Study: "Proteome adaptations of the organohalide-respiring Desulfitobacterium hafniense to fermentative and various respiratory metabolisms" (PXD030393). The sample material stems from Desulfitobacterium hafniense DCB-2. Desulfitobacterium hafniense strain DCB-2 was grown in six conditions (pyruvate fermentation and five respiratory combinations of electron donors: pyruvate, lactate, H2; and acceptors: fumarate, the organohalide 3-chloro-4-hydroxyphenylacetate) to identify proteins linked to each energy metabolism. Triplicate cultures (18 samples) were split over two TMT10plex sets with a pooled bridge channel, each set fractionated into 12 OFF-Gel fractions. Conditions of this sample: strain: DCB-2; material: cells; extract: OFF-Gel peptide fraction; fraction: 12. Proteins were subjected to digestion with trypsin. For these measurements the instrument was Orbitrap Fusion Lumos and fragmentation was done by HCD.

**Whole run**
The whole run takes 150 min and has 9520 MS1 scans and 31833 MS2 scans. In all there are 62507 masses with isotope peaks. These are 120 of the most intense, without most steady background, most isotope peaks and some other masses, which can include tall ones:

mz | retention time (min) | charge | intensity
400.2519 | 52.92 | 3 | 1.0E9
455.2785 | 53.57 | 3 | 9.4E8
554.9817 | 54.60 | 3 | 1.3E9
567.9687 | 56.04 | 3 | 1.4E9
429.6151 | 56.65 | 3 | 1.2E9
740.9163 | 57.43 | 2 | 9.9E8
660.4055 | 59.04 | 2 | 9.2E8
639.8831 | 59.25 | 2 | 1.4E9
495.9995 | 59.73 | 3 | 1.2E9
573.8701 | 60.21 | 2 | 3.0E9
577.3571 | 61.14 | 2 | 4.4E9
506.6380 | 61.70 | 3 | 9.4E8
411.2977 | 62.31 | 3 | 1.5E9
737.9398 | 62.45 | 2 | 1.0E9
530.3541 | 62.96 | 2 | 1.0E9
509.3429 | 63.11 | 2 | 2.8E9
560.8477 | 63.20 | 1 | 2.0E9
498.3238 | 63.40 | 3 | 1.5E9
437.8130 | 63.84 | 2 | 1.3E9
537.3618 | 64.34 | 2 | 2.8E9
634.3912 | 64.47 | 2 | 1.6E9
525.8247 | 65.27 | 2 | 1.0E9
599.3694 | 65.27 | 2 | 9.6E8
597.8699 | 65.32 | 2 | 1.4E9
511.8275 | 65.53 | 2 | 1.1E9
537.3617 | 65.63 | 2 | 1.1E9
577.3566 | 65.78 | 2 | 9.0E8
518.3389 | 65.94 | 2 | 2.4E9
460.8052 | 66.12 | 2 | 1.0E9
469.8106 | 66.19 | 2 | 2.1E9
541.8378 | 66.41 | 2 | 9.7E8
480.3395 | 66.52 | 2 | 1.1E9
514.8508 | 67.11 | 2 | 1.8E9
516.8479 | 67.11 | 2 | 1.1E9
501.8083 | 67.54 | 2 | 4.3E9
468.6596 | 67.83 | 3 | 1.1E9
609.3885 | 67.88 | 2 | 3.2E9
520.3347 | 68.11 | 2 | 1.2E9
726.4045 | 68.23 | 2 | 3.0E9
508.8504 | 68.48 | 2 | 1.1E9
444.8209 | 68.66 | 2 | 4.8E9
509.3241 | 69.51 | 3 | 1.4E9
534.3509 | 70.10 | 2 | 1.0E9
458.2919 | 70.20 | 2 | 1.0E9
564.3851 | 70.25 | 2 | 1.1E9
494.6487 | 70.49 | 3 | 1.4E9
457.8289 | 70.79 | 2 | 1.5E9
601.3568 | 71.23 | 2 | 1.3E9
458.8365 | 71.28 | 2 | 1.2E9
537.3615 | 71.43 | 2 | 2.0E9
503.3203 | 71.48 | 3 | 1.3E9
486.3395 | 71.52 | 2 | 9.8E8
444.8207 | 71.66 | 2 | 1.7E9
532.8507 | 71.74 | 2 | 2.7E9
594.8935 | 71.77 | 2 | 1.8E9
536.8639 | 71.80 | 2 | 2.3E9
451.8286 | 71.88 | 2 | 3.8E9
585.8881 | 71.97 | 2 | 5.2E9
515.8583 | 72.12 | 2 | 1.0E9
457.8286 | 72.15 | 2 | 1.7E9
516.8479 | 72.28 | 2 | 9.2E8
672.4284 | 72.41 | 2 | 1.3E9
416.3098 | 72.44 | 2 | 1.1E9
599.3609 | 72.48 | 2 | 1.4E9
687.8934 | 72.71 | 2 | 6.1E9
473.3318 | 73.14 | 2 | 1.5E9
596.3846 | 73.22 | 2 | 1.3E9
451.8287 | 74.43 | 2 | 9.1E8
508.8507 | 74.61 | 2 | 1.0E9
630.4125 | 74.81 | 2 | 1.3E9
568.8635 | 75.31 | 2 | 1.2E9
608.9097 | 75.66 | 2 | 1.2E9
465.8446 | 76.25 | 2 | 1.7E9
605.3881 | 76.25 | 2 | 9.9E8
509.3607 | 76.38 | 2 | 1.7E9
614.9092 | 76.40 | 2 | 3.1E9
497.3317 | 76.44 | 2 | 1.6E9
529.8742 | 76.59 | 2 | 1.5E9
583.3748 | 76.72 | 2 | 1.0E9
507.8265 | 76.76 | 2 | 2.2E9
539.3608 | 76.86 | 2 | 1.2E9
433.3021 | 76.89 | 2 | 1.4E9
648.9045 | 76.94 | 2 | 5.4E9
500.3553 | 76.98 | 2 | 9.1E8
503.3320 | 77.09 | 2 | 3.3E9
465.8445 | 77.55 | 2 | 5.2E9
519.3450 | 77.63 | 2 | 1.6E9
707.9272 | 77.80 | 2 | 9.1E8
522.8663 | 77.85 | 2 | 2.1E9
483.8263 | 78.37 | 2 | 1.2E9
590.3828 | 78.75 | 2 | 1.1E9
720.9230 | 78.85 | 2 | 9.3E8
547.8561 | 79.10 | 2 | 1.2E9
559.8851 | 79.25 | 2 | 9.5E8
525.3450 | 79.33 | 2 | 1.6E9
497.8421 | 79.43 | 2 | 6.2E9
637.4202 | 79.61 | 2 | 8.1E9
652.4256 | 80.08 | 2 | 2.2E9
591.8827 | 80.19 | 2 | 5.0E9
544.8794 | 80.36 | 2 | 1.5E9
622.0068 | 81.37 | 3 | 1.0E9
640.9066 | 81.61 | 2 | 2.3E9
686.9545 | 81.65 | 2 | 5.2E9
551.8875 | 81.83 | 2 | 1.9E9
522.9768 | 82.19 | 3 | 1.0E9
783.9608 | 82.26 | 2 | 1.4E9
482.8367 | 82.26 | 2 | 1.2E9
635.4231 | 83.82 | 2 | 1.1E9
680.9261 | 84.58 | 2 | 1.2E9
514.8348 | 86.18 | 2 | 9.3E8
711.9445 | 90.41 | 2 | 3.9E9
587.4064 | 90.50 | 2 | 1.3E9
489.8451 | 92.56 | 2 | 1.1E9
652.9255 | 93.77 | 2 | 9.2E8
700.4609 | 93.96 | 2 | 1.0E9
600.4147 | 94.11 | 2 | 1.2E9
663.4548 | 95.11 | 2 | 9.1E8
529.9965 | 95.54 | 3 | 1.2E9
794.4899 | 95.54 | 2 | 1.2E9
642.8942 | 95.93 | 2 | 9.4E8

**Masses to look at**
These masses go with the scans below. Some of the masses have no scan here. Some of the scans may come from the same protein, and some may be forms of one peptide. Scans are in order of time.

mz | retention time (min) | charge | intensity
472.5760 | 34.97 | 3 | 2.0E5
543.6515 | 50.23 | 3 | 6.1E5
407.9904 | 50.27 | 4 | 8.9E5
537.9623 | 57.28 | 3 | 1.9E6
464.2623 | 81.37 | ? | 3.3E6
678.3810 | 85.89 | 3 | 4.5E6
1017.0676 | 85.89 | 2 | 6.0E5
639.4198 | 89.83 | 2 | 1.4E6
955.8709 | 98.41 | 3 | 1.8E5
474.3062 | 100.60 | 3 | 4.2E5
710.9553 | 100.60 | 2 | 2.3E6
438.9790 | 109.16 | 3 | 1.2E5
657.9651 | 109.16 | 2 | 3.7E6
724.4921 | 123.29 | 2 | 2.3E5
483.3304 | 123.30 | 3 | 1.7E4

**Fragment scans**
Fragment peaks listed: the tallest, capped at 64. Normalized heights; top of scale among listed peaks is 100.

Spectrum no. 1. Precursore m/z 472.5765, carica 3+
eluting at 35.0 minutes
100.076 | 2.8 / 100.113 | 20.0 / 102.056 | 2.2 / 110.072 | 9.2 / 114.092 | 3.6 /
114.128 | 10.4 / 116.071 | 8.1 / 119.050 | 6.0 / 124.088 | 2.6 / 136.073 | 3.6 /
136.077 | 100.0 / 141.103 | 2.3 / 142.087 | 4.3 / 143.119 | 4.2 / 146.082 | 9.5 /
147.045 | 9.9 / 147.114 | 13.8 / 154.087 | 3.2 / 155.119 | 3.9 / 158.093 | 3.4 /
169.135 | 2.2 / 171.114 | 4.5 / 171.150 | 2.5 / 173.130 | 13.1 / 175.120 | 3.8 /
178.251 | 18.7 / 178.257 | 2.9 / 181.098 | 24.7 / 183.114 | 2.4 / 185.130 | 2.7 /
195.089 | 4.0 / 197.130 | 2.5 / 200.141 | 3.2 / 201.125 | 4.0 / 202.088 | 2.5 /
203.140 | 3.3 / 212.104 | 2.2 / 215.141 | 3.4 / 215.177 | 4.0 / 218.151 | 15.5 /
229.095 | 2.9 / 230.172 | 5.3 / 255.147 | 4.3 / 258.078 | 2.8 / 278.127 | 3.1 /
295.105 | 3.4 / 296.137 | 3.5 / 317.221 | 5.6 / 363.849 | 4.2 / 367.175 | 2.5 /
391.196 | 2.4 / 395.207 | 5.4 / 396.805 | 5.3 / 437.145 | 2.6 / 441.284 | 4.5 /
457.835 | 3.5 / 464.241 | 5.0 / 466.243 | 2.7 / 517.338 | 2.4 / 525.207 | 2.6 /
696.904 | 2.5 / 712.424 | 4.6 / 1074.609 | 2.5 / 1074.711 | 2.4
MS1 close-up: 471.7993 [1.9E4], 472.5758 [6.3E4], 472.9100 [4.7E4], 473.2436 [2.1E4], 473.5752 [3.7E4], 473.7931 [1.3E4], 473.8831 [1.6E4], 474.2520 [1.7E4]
Match: no reliable match

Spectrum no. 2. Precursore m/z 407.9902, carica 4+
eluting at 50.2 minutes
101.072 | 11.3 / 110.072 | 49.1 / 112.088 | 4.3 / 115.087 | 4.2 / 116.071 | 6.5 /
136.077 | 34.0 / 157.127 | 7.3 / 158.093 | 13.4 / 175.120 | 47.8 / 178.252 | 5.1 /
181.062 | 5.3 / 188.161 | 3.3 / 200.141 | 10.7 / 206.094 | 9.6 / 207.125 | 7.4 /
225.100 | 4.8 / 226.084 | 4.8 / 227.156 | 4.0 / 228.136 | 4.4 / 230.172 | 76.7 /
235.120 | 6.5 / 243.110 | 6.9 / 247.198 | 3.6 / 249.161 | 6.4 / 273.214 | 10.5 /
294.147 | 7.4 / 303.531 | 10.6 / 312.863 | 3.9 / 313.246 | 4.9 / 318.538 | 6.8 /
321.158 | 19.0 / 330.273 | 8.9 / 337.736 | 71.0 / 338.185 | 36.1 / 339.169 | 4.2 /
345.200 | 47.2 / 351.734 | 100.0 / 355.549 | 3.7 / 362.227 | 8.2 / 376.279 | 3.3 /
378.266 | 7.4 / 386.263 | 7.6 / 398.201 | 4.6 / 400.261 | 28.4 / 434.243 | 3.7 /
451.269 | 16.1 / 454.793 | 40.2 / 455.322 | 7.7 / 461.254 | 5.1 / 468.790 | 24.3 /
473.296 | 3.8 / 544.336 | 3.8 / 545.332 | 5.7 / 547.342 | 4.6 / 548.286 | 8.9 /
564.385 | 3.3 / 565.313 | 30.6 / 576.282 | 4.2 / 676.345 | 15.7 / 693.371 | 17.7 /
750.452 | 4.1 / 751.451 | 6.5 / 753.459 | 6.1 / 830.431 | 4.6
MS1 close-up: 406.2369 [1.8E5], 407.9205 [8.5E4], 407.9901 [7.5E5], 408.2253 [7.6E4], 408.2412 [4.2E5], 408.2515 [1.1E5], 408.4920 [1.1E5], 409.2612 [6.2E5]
Match: [+229.1629]-DK[+229.1629]PHQNLYR - 0.99
From: Zinc/iron permease (Dhaf_2670, B8FW84)
Ions assigned: imm(Q) (101.072); imm(H) (110.072); imm(R-NH3) (112.088); imm(Y) (136.077); y1-NH3 (158.093); y1 (175.120); int. NL-CO (200.141); int. PH-CO (207.125); int. NL (228.136); intact tag (230.172); int. PH (235.120); int. QN (243.110); b4+++ (312.863); y2-NH3 (321.158); y2 (338.185); b1 (345.200); b2++ (351.734); b5+++ (355.549); b3++ (400.261); y3-NH3 (434.243); y3 (451.269); int. K[+229.1629]P (455.322); b4++ (468.790); y4-NH3 (548.286); y4 (565.313); y5-NH3 (676.345); y5 (693.371); y6 (830.431)

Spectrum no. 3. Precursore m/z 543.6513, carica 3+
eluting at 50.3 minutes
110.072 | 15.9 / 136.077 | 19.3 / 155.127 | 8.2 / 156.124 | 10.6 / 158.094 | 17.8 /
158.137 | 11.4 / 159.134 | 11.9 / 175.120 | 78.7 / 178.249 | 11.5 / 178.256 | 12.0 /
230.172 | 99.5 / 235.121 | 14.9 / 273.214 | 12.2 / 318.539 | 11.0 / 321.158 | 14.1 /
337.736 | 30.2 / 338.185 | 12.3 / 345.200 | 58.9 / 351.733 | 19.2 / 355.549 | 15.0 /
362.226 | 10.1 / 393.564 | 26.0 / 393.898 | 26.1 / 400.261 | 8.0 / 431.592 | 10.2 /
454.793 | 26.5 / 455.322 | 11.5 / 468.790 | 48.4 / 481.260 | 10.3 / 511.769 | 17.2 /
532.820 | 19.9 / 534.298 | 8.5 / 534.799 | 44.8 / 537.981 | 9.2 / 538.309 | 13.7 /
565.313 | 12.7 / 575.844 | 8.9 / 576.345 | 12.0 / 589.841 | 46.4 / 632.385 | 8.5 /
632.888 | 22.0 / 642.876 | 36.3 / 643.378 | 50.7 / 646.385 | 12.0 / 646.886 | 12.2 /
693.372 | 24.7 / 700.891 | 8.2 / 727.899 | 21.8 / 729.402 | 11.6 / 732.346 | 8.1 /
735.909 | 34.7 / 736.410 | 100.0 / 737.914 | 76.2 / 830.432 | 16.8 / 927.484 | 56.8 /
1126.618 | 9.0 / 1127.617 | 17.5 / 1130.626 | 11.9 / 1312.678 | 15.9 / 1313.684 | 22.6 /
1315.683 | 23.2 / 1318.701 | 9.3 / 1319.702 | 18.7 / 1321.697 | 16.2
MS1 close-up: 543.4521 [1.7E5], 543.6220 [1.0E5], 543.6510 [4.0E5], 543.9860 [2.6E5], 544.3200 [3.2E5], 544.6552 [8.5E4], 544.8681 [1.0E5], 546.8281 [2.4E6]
The same neutral mass as scan 2, at another charge and at about the same time. The peaks in common include scan 2's b2++, b3++, b4++, y1, y2, y4, y5 and y6.
Match: [+229.1629]-DK[+229.1629]PHQNLYR - 0.99
From: Zinc/iron permease (Dhaf_2670, B8FW84)
Ions assigned: imm(H) (110.072); imm(Y) (136.077); y1-NH3 (158.094); y1 (175.120); intact tag (230.172); y2-NH3 (321.158); y2 (338.185); b1 (345.200); b2++ (351.733); b3++ (400.261); b4++ (468.790); b5++ (532.820); y4 (565.313); b6++ (589.841); y8++ (642.876); y8++ 13C (643.378); b7++ (646.385); b7++ 13C (646.886); y5 (693.372); y6 (830.432); y7 (927.484)

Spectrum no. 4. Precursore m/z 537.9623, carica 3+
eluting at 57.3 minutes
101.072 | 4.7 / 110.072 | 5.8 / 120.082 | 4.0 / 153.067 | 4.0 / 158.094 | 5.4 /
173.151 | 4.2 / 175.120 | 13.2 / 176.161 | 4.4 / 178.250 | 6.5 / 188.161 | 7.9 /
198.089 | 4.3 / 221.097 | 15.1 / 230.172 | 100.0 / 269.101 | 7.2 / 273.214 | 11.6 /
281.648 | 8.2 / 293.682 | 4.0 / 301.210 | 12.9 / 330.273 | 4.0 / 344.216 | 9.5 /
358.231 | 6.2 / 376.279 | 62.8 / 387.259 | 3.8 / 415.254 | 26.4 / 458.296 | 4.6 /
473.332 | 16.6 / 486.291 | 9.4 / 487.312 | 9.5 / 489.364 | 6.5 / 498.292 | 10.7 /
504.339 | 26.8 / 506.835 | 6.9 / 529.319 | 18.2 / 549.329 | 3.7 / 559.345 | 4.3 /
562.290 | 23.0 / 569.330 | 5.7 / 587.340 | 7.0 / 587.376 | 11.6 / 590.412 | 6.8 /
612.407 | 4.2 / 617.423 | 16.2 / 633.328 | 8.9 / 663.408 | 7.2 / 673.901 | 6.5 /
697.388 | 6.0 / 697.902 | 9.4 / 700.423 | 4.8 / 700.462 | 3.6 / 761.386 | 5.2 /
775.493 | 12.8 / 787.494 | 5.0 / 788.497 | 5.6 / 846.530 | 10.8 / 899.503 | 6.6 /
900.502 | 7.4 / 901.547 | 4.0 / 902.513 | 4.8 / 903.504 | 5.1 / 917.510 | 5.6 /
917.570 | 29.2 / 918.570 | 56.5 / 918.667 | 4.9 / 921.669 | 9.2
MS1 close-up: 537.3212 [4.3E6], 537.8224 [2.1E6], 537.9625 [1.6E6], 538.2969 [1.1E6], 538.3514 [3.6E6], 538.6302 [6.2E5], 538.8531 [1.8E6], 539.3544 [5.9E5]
Match: [+229.1629]-NAM[+15.9949]AQSM[+15.9949]LQK[+229.1629] - 0.99
From: ABC transporter related (Dhaf_0492, B8FU10)
Ions assigned: imm(Q) (101.072); intact tag (230.172); b1 (344.216); y1 (376.279); a2 (387.259); b2 (415.254); y2-NH3 (487.312); b3-CH4SO (498.292); y2 (504.339); b3 (562.290); b4-CH4SO (569.330); y3 (617.423); b4 (633.328); b5-CH4SO (697.388); y4-CH4SO (700.462); b5 (761.386); y5-CH4SO (787.494)

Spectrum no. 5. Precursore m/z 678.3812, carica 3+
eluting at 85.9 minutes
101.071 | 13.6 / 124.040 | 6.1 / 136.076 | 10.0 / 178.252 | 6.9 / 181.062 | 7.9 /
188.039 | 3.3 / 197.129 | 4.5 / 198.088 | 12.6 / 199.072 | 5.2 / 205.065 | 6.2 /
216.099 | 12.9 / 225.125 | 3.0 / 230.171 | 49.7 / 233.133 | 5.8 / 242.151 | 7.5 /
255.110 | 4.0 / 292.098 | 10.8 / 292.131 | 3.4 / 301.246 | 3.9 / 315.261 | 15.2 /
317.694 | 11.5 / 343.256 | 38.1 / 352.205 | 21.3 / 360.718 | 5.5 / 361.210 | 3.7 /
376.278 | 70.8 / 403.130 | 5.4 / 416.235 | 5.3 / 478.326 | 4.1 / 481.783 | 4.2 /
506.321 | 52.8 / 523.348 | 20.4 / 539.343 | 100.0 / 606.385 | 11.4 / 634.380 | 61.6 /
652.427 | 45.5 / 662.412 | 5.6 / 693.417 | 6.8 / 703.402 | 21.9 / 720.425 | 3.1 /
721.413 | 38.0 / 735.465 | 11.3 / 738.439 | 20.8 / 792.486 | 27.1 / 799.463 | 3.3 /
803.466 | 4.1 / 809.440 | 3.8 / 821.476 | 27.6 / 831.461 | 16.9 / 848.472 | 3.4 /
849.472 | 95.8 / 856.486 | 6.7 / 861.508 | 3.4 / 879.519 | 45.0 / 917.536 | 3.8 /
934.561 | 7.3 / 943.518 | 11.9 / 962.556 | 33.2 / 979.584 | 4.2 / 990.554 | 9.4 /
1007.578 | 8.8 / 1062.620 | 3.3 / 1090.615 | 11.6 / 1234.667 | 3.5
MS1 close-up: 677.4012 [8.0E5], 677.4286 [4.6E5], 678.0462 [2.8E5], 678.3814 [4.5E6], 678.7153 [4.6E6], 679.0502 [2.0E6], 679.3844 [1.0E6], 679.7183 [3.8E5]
Match: [+229.1629]-IYQSQLQSGM[+15.9949]LYK[+229.1629] - 0.99
From: Transposase (Dhaf_4711, B8FXV5)
Ions assigned: imm(Q) (101.071); imm(Y) (136.076); int. QS-H2O (198.088); int. GM[+15.9949] (205.065); int. QS (216.099); intact tag (230.171); int. QL (242.151); int. SGM[+15.9949] (292.098); int. YQ (292.131); a1 (315.261); b1 (343.256); y1 (376.278); a2 (478.326); b2 (506.321); y2 (539.343); a3 (606.385); b3 (634.380); y3 (652.427); a4 (693.417); b4-H2O (703.402); b4 (721.413); y4-CH4SO (735.465); y5-CH4SO (792.486); y4 (799.463); a5 (821.476); b5-H2O (831.461); b5 (849.472); y5 (856.486); y6-CH4SO (879.519); a6 (934.561); y6 (943.518); b6 (962.556); y7-CH4SO (1007.578); a7 (1062.620); b7 (1090.615); b9 (1234.667)

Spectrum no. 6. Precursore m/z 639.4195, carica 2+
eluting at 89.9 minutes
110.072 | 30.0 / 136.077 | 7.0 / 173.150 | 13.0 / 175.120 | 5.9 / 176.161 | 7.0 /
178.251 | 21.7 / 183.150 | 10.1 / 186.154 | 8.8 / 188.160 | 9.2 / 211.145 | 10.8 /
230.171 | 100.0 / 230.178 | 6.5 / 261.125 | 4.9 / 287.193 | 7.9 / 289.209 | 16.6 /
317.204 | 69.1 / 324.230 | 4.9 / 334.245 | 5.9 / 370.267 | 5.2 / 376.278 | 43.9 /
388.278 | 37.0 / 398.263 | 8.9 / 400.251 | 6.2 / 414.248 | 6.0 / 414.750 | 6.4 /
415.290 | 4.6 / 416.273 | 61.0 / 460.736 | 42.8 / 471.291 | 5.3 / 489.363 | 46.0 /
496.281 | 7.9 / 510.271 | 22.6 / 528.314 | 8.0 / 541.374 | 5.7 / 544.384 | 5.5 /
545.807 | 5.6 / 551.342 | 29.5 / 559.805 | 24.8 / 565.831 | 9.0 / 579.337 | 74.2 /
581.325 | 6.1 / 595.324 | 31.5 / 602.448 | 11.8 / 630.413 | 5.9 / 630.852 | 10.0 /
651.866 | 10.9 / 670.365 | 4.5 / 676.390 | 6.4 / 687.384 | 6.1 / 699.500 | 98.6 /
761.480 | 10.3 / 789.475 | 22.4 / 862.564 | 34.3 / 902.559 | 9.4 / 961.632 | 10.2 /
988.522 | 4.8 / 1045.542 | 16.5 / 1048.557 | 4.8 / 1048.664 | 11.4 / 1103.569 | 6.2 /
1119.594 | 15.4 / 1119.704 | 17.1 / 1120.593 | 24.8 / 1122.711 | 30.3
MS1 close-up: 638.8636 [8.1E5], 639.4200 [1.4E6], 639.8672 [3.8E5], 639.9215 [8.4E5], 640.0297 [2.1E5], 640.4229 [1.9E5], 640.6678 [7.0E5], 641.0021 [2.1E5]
Match: [+229.1629]-SVYPILK[+229.1629] - 0.99
From: Creatininase (Dhaf_2052, B8FRV1)
Ions assigned: imm(Y) (136.077); int. PI-CO (183.150); int. PI (211.145); intact tag (230.171); int. YP (261.125); a1 (289.209); b1 (317.204); int. PIL (324.230); y1 (376.278); a2 (388.278); b2-H2O (398.263); b2 (416.273); y2 (489.363); a3 (551.342); b3 (579.337); y3 (602.448); precursor-H2O++ (630.413); b4 (676.390); y4 (699.500); a5 (761.480); b5 (789.475); y5 (862.564); b6 (902.559); y6 (961.632)

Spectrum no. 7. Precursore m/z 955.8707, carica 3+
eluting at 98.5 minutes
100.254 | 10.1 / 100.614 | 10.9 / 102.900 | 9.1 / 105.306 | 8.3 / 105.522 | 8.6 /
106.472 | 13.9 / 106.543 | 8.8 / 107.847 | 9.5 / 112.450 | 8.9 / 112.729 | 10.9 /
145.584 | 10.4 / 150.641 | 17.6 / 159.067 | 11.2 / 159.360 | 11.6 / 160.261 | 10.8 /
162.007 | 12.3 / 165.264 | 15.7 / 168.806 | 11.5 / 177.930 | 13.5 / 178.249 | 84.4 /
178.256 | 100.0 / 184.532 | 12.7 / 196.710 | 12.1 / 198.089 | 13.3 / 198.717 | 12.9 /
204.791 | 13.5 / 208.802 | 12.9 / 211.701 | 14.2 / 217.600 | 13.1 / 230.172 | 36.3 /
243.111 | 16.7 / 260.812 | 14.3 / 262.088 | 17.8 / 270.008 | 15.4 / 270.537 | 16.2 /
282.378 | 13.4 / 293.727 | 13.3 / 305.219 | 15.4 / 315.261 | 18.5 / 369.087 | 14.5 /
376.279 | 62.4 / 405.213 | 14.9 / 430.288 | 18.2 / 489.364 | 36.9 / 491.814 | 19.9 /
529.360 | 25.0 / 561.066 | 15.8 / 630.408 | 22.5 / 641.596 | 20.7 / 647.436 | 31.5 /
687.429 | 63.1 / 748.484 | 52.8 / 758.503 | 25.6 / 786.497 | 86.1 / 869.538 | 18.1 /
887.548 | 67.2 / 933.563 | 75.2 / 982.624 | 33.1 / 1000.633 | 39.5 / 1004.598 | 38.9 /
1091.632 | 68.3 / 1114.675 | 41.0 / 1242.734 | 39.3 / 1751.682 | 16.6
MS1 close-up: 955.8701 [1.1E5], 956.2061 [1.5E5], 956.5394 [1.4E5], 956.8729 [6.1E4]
Match: [+229.1629]-ISVTGVTLNQSAM[+15.9949]NLSAGGATGTLK[+229.1629] - 0.99
From: Ig domain protein group 2 domain protein (Dhaf_0685, B8FVW3)
Ions assigned: intact tag (230.172); int. NQ (243.111); int. M[+15.9949]N (262.088); a1 (315.261); y1 (376.279); b2 (430.288); y2 (489.364); b3 (529.360); b4 (630.408); y4 (647.436); b5 (687.429); y5 (748.484); a6 (758.503); b6 (786.497); b7-H2O (869.538); b7 (887.548); y8 (933.563); b8-H2O (982.624); b8 (1000.633); y9 (1004.598); y10 (1091.632); b9 (1114.675); b10 (1242.734)

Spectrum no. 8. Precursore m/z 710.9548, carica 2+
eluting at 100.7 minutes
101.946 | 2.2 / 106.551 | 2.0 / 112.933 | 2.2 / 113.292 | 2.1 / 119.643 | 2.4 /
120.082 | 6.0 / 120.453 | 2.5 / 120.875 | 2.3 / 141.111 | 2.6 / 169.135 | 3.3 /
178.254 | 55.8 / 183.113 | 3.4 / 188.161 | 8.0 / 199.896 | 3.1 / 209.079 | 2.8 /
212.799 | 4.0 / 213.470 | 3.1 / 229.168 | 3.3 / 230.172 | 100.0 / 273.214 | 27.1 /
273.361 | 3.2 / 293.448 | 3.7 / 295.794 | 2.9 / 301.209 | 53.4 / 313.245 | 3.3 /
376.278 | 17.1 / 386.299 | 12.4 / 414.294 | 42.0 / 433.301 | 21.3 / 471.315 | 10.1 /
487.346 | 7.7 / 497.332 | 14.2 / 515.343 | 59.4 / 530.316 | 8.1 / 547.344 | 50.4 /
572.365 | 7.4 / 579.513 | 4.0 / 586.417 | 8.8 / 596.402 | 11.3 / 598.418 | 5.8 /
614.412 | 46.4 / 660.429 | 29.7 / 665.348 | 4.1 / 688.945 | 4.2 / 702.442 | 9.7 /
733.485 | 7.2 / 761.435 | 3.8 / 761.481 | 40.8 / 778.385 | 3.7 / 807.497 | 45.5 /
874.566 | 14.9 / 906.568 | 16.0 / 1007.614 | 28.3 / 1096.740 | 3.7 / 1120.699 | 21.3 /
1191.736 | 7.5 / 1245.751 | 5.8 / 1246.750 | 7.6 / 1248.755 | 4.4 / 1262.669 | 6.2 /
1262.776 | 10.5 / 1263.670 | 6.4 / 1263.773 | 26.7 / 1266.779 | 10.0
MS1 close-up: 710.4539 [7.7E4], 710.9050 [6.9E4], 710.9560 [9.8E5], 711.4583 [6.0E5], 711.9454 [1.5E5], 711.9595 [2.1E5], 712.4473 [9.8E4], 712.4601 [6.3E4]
Match: [+229.1629]-ALTVFINGK[+229.1629] - 0.99
From: Sulfur carrier protein FdhD (fdhD, B8FZL9)
Ions assigned: imm(F) (120.082); intact tag (230.172); a1 (273.214); b1 (301.209); y1 (376.278); a2 (386.299); b2 (414.294); y2 (433.301); a3 (487.346); b3-H2O (497.332); b3 (515.343); y3-NH3 (530.316); y3 (547.344); a4 (586.417); b4-H2O (596.402); b4 (614.412); y4 (660.429); precursor-NH3++ (702.442); a5 (733.485); b5 (761.481); y5 (807.497); b6 (874.566); y6 (906.568); y7 (1007.614); y8 (1120.699)

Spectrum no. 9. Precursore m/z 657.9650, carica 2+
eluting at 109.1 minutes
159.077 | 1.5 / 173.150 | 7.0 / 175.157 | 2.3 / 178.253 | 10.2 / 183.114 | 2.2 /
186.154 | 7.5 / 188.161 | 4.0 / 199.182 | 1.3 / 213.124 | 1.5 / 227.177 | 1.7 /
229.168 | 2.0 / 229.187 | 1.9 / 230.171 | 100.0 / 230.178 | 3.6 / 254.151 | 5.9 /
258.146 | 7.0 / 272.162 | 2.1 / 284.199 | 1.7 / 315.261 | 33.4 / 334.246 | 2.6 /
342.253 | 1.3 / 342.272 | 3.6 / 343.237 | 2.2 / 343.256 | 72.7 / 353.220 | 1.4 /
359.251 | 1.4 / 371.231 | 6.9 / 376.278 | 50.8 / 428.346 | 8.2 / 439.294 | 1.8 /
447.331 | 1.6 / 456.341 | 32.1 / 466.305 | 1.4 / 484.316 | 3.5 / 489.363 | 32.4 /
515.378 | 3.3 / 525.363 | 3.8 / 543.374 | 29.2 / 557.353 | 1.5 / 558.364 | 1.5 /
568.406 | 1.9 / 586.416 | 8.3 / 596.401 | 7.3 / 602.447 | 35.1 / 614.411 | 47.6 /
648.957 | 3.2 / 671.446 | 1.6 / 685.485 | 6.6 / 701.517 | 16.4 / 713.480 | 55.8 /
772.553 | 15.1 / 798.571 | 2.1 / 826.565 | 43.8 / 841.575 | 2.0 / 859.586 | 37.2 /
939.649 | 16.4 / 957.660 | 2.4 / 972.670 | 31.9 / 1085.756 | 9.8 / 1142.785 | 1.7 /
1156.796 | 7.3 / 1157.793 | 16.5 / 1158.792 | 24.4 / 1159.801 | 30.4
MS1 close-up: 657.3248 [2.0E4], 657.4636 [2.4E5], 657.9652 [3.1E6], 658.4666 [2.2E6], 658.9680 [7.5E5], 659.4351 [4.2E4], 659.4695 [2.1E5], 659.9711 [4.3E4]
Match: [+229.1629]-LISAVLIK[+229.1629] - 0.99
From: ABC3 transporter permease C-terminal domain-containing protein (Dhaf_3474, B8FQ31)
Ions assigned: int. SA (159.077); int. LI-CO (199.182); int. LI (227.177); intact tag (230.171); int. ISA-H2O (254.151); int. SAV (258.146); int. ISA (272.162); int. AVL (284.199); a1 (315.261); b1 (343.256); y1-NH3 (359.251); int. ISAV (371.231); y1 (376.278); a2 (428.346); b2 (456.341); y2 (489.363); a3 (515.378); b3-H2O (525.363); b3 (543.374); a4 (586.416); b4-H2O (596.401); y3 (602.447); b4 (614.411); precursor-H2O++ (648.957); a5 (685.485); y4 (701.517); b5 (713.480); y5 (772.553); a6 (798.571); b6 (826.565); y6-H2O (841.575); y6 (859.586); b7 (939.649); y7 (972.670)

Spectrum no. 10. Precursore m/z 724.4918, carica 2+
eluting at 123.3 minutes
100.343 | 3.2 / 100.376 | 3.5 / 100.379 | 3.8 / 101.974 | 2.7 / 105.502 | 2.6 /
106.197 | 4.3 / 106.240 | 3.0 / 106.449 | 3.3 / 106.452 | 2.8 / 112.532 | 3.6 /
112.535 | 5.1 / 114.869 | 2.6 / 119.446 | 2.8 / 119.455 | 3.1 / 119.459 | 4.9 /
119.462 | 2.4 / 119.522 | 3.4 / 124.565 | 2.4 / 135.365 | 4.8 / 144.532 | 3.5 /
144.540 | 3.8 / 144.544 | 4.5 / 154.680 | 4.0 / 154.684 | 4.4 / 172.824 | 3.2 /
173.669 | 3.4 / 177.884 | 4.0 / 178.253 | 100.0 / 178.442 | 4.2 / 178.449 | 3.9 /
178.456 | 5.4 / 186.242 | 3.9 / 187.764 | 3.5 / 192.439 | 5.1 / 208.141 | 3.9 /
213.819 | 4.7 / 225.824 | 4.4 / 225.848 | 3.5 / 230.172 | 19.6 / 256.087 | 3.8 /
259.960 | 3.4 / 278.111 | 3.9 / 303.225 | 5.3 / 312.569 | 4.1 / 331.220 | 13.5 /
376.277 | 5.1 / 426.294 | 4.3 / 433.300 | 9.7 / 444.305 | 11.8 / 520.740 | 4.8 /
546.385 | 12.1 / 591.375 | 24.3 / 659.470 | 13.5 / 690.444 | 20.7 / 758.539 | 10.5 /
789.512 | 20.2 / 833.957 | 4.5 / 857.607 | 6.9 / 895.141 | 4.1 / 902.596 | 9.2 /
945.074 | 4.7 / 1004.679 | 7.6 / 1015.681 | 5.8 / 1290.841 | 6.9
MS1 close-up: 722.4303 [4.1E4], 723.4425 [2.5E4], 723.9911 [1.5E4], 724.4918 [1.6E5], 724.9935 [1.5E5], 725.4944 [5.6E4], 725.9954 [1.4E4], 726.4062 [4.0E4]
Match: [+229.1629]-TIFVVLLGK[+229.1629] - 0.99
From: Undecaprenyl-phosphate galactose phosphotransferase (Dhaf_4500, B8FWK3)
Ions assigned: intact tag (230.172); a1 (303.225); b1 (331.220); y1 (376.277); b2-H2O (426.294); y2 (433.300); b2 (444.305); y3 (546.385); b3 (591.375); y4 (659.470); b4 (690.444); y5 (758.539); b5 (789.512); y6 (857.607); b6 (902.596); y7 (1004.679); b7 (1015.681)

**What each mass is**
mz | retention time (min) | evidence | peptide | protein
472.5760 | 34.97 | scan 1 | unknown | -
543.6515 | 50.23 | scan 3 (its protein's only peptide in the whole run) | [+229.1629]-DK[+229.1629]PHQNLYR | Zinc/iron permease (B8FW84) (rests on one peptide)
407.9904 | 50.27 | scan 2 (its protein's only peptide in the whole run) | [+229.1629]-DK[+229.1629]PHQNLYR | Zinc/iron permease (B8FW84) (rests on one peptide)
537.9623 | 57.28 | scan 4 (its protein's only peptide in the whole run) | [+229.1629]-NAM[+15.9949]AQSM[+15.9949]LQK[+229.1629] | ABC transporter related (B8FU10) (rests on one peptide)
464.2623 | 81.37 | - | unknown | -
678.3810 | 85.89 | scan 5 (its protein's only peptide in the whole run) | [+229.1629]-IYQSQLQSGM[+15.9949]LYK[+229.1629] | Transposase (B8FXV5) (rests on one peptide)
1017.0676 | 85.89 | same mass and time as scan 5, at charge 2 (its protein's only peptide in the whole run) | [+229.1629]-IYQSQLQSGM[+15.9949]LYK[+229.1629] | Transposase (B8FXV5) (rests on one peptide)
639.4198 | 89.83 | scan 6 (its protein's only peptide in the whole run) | [+229.1629]-SVYPILK[+229.1629] | Creatininase (B8FRV1) (rests on one peptide)
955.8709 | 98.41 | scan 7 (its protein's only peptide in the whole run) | [+229.1629]-ISVTGVTLNQSAM[+15.9949]NLSAGGATGTLK[+229.1629] | Ig domain protein group 2 domain protein (B8FVW3) (rests on one peptide)
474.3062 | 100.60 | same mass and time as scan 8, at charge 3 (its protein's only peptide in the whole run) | [+229.1629]-ALTVFINGK[+229.1629] | fdhD (rests on one peptide)
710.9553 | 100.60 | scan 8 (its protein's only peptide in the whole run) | [+229.1629]-ALTVFINGK[+229.1629] | fdhD (rests on one peptide)
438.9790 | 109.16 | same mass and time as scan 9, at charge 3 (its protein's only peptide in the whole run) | [+229.1629]-LISAVLIK[+229.1629] | ABC3 transporter permease C-terminal domain-containing protein (B8FQ31) (rests on one peptide)
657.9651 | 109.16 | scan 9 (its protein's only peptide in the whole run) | [+229.1629]-LISAVLIK[+229.1629] | ABC3 transporter permease C-terminal domain-containing protein (B8FQ31) (rests on one peptide)
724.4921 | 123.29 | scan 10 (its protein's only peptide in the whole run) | [+229.1629]-TIFVVLLGK[+229.1629] | Undecaprenyl-phosphate galactose phosphotransferase (B8FWK3) (rests on one peptide)
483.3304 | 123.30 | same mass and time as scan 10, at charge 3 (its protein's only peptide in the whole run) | [+229.1629]-TIFVVLLGK[+229.1629] | Undecaprenyl-phosphate galactose phosphotransferase (B8FWK3) (rests on one peptide)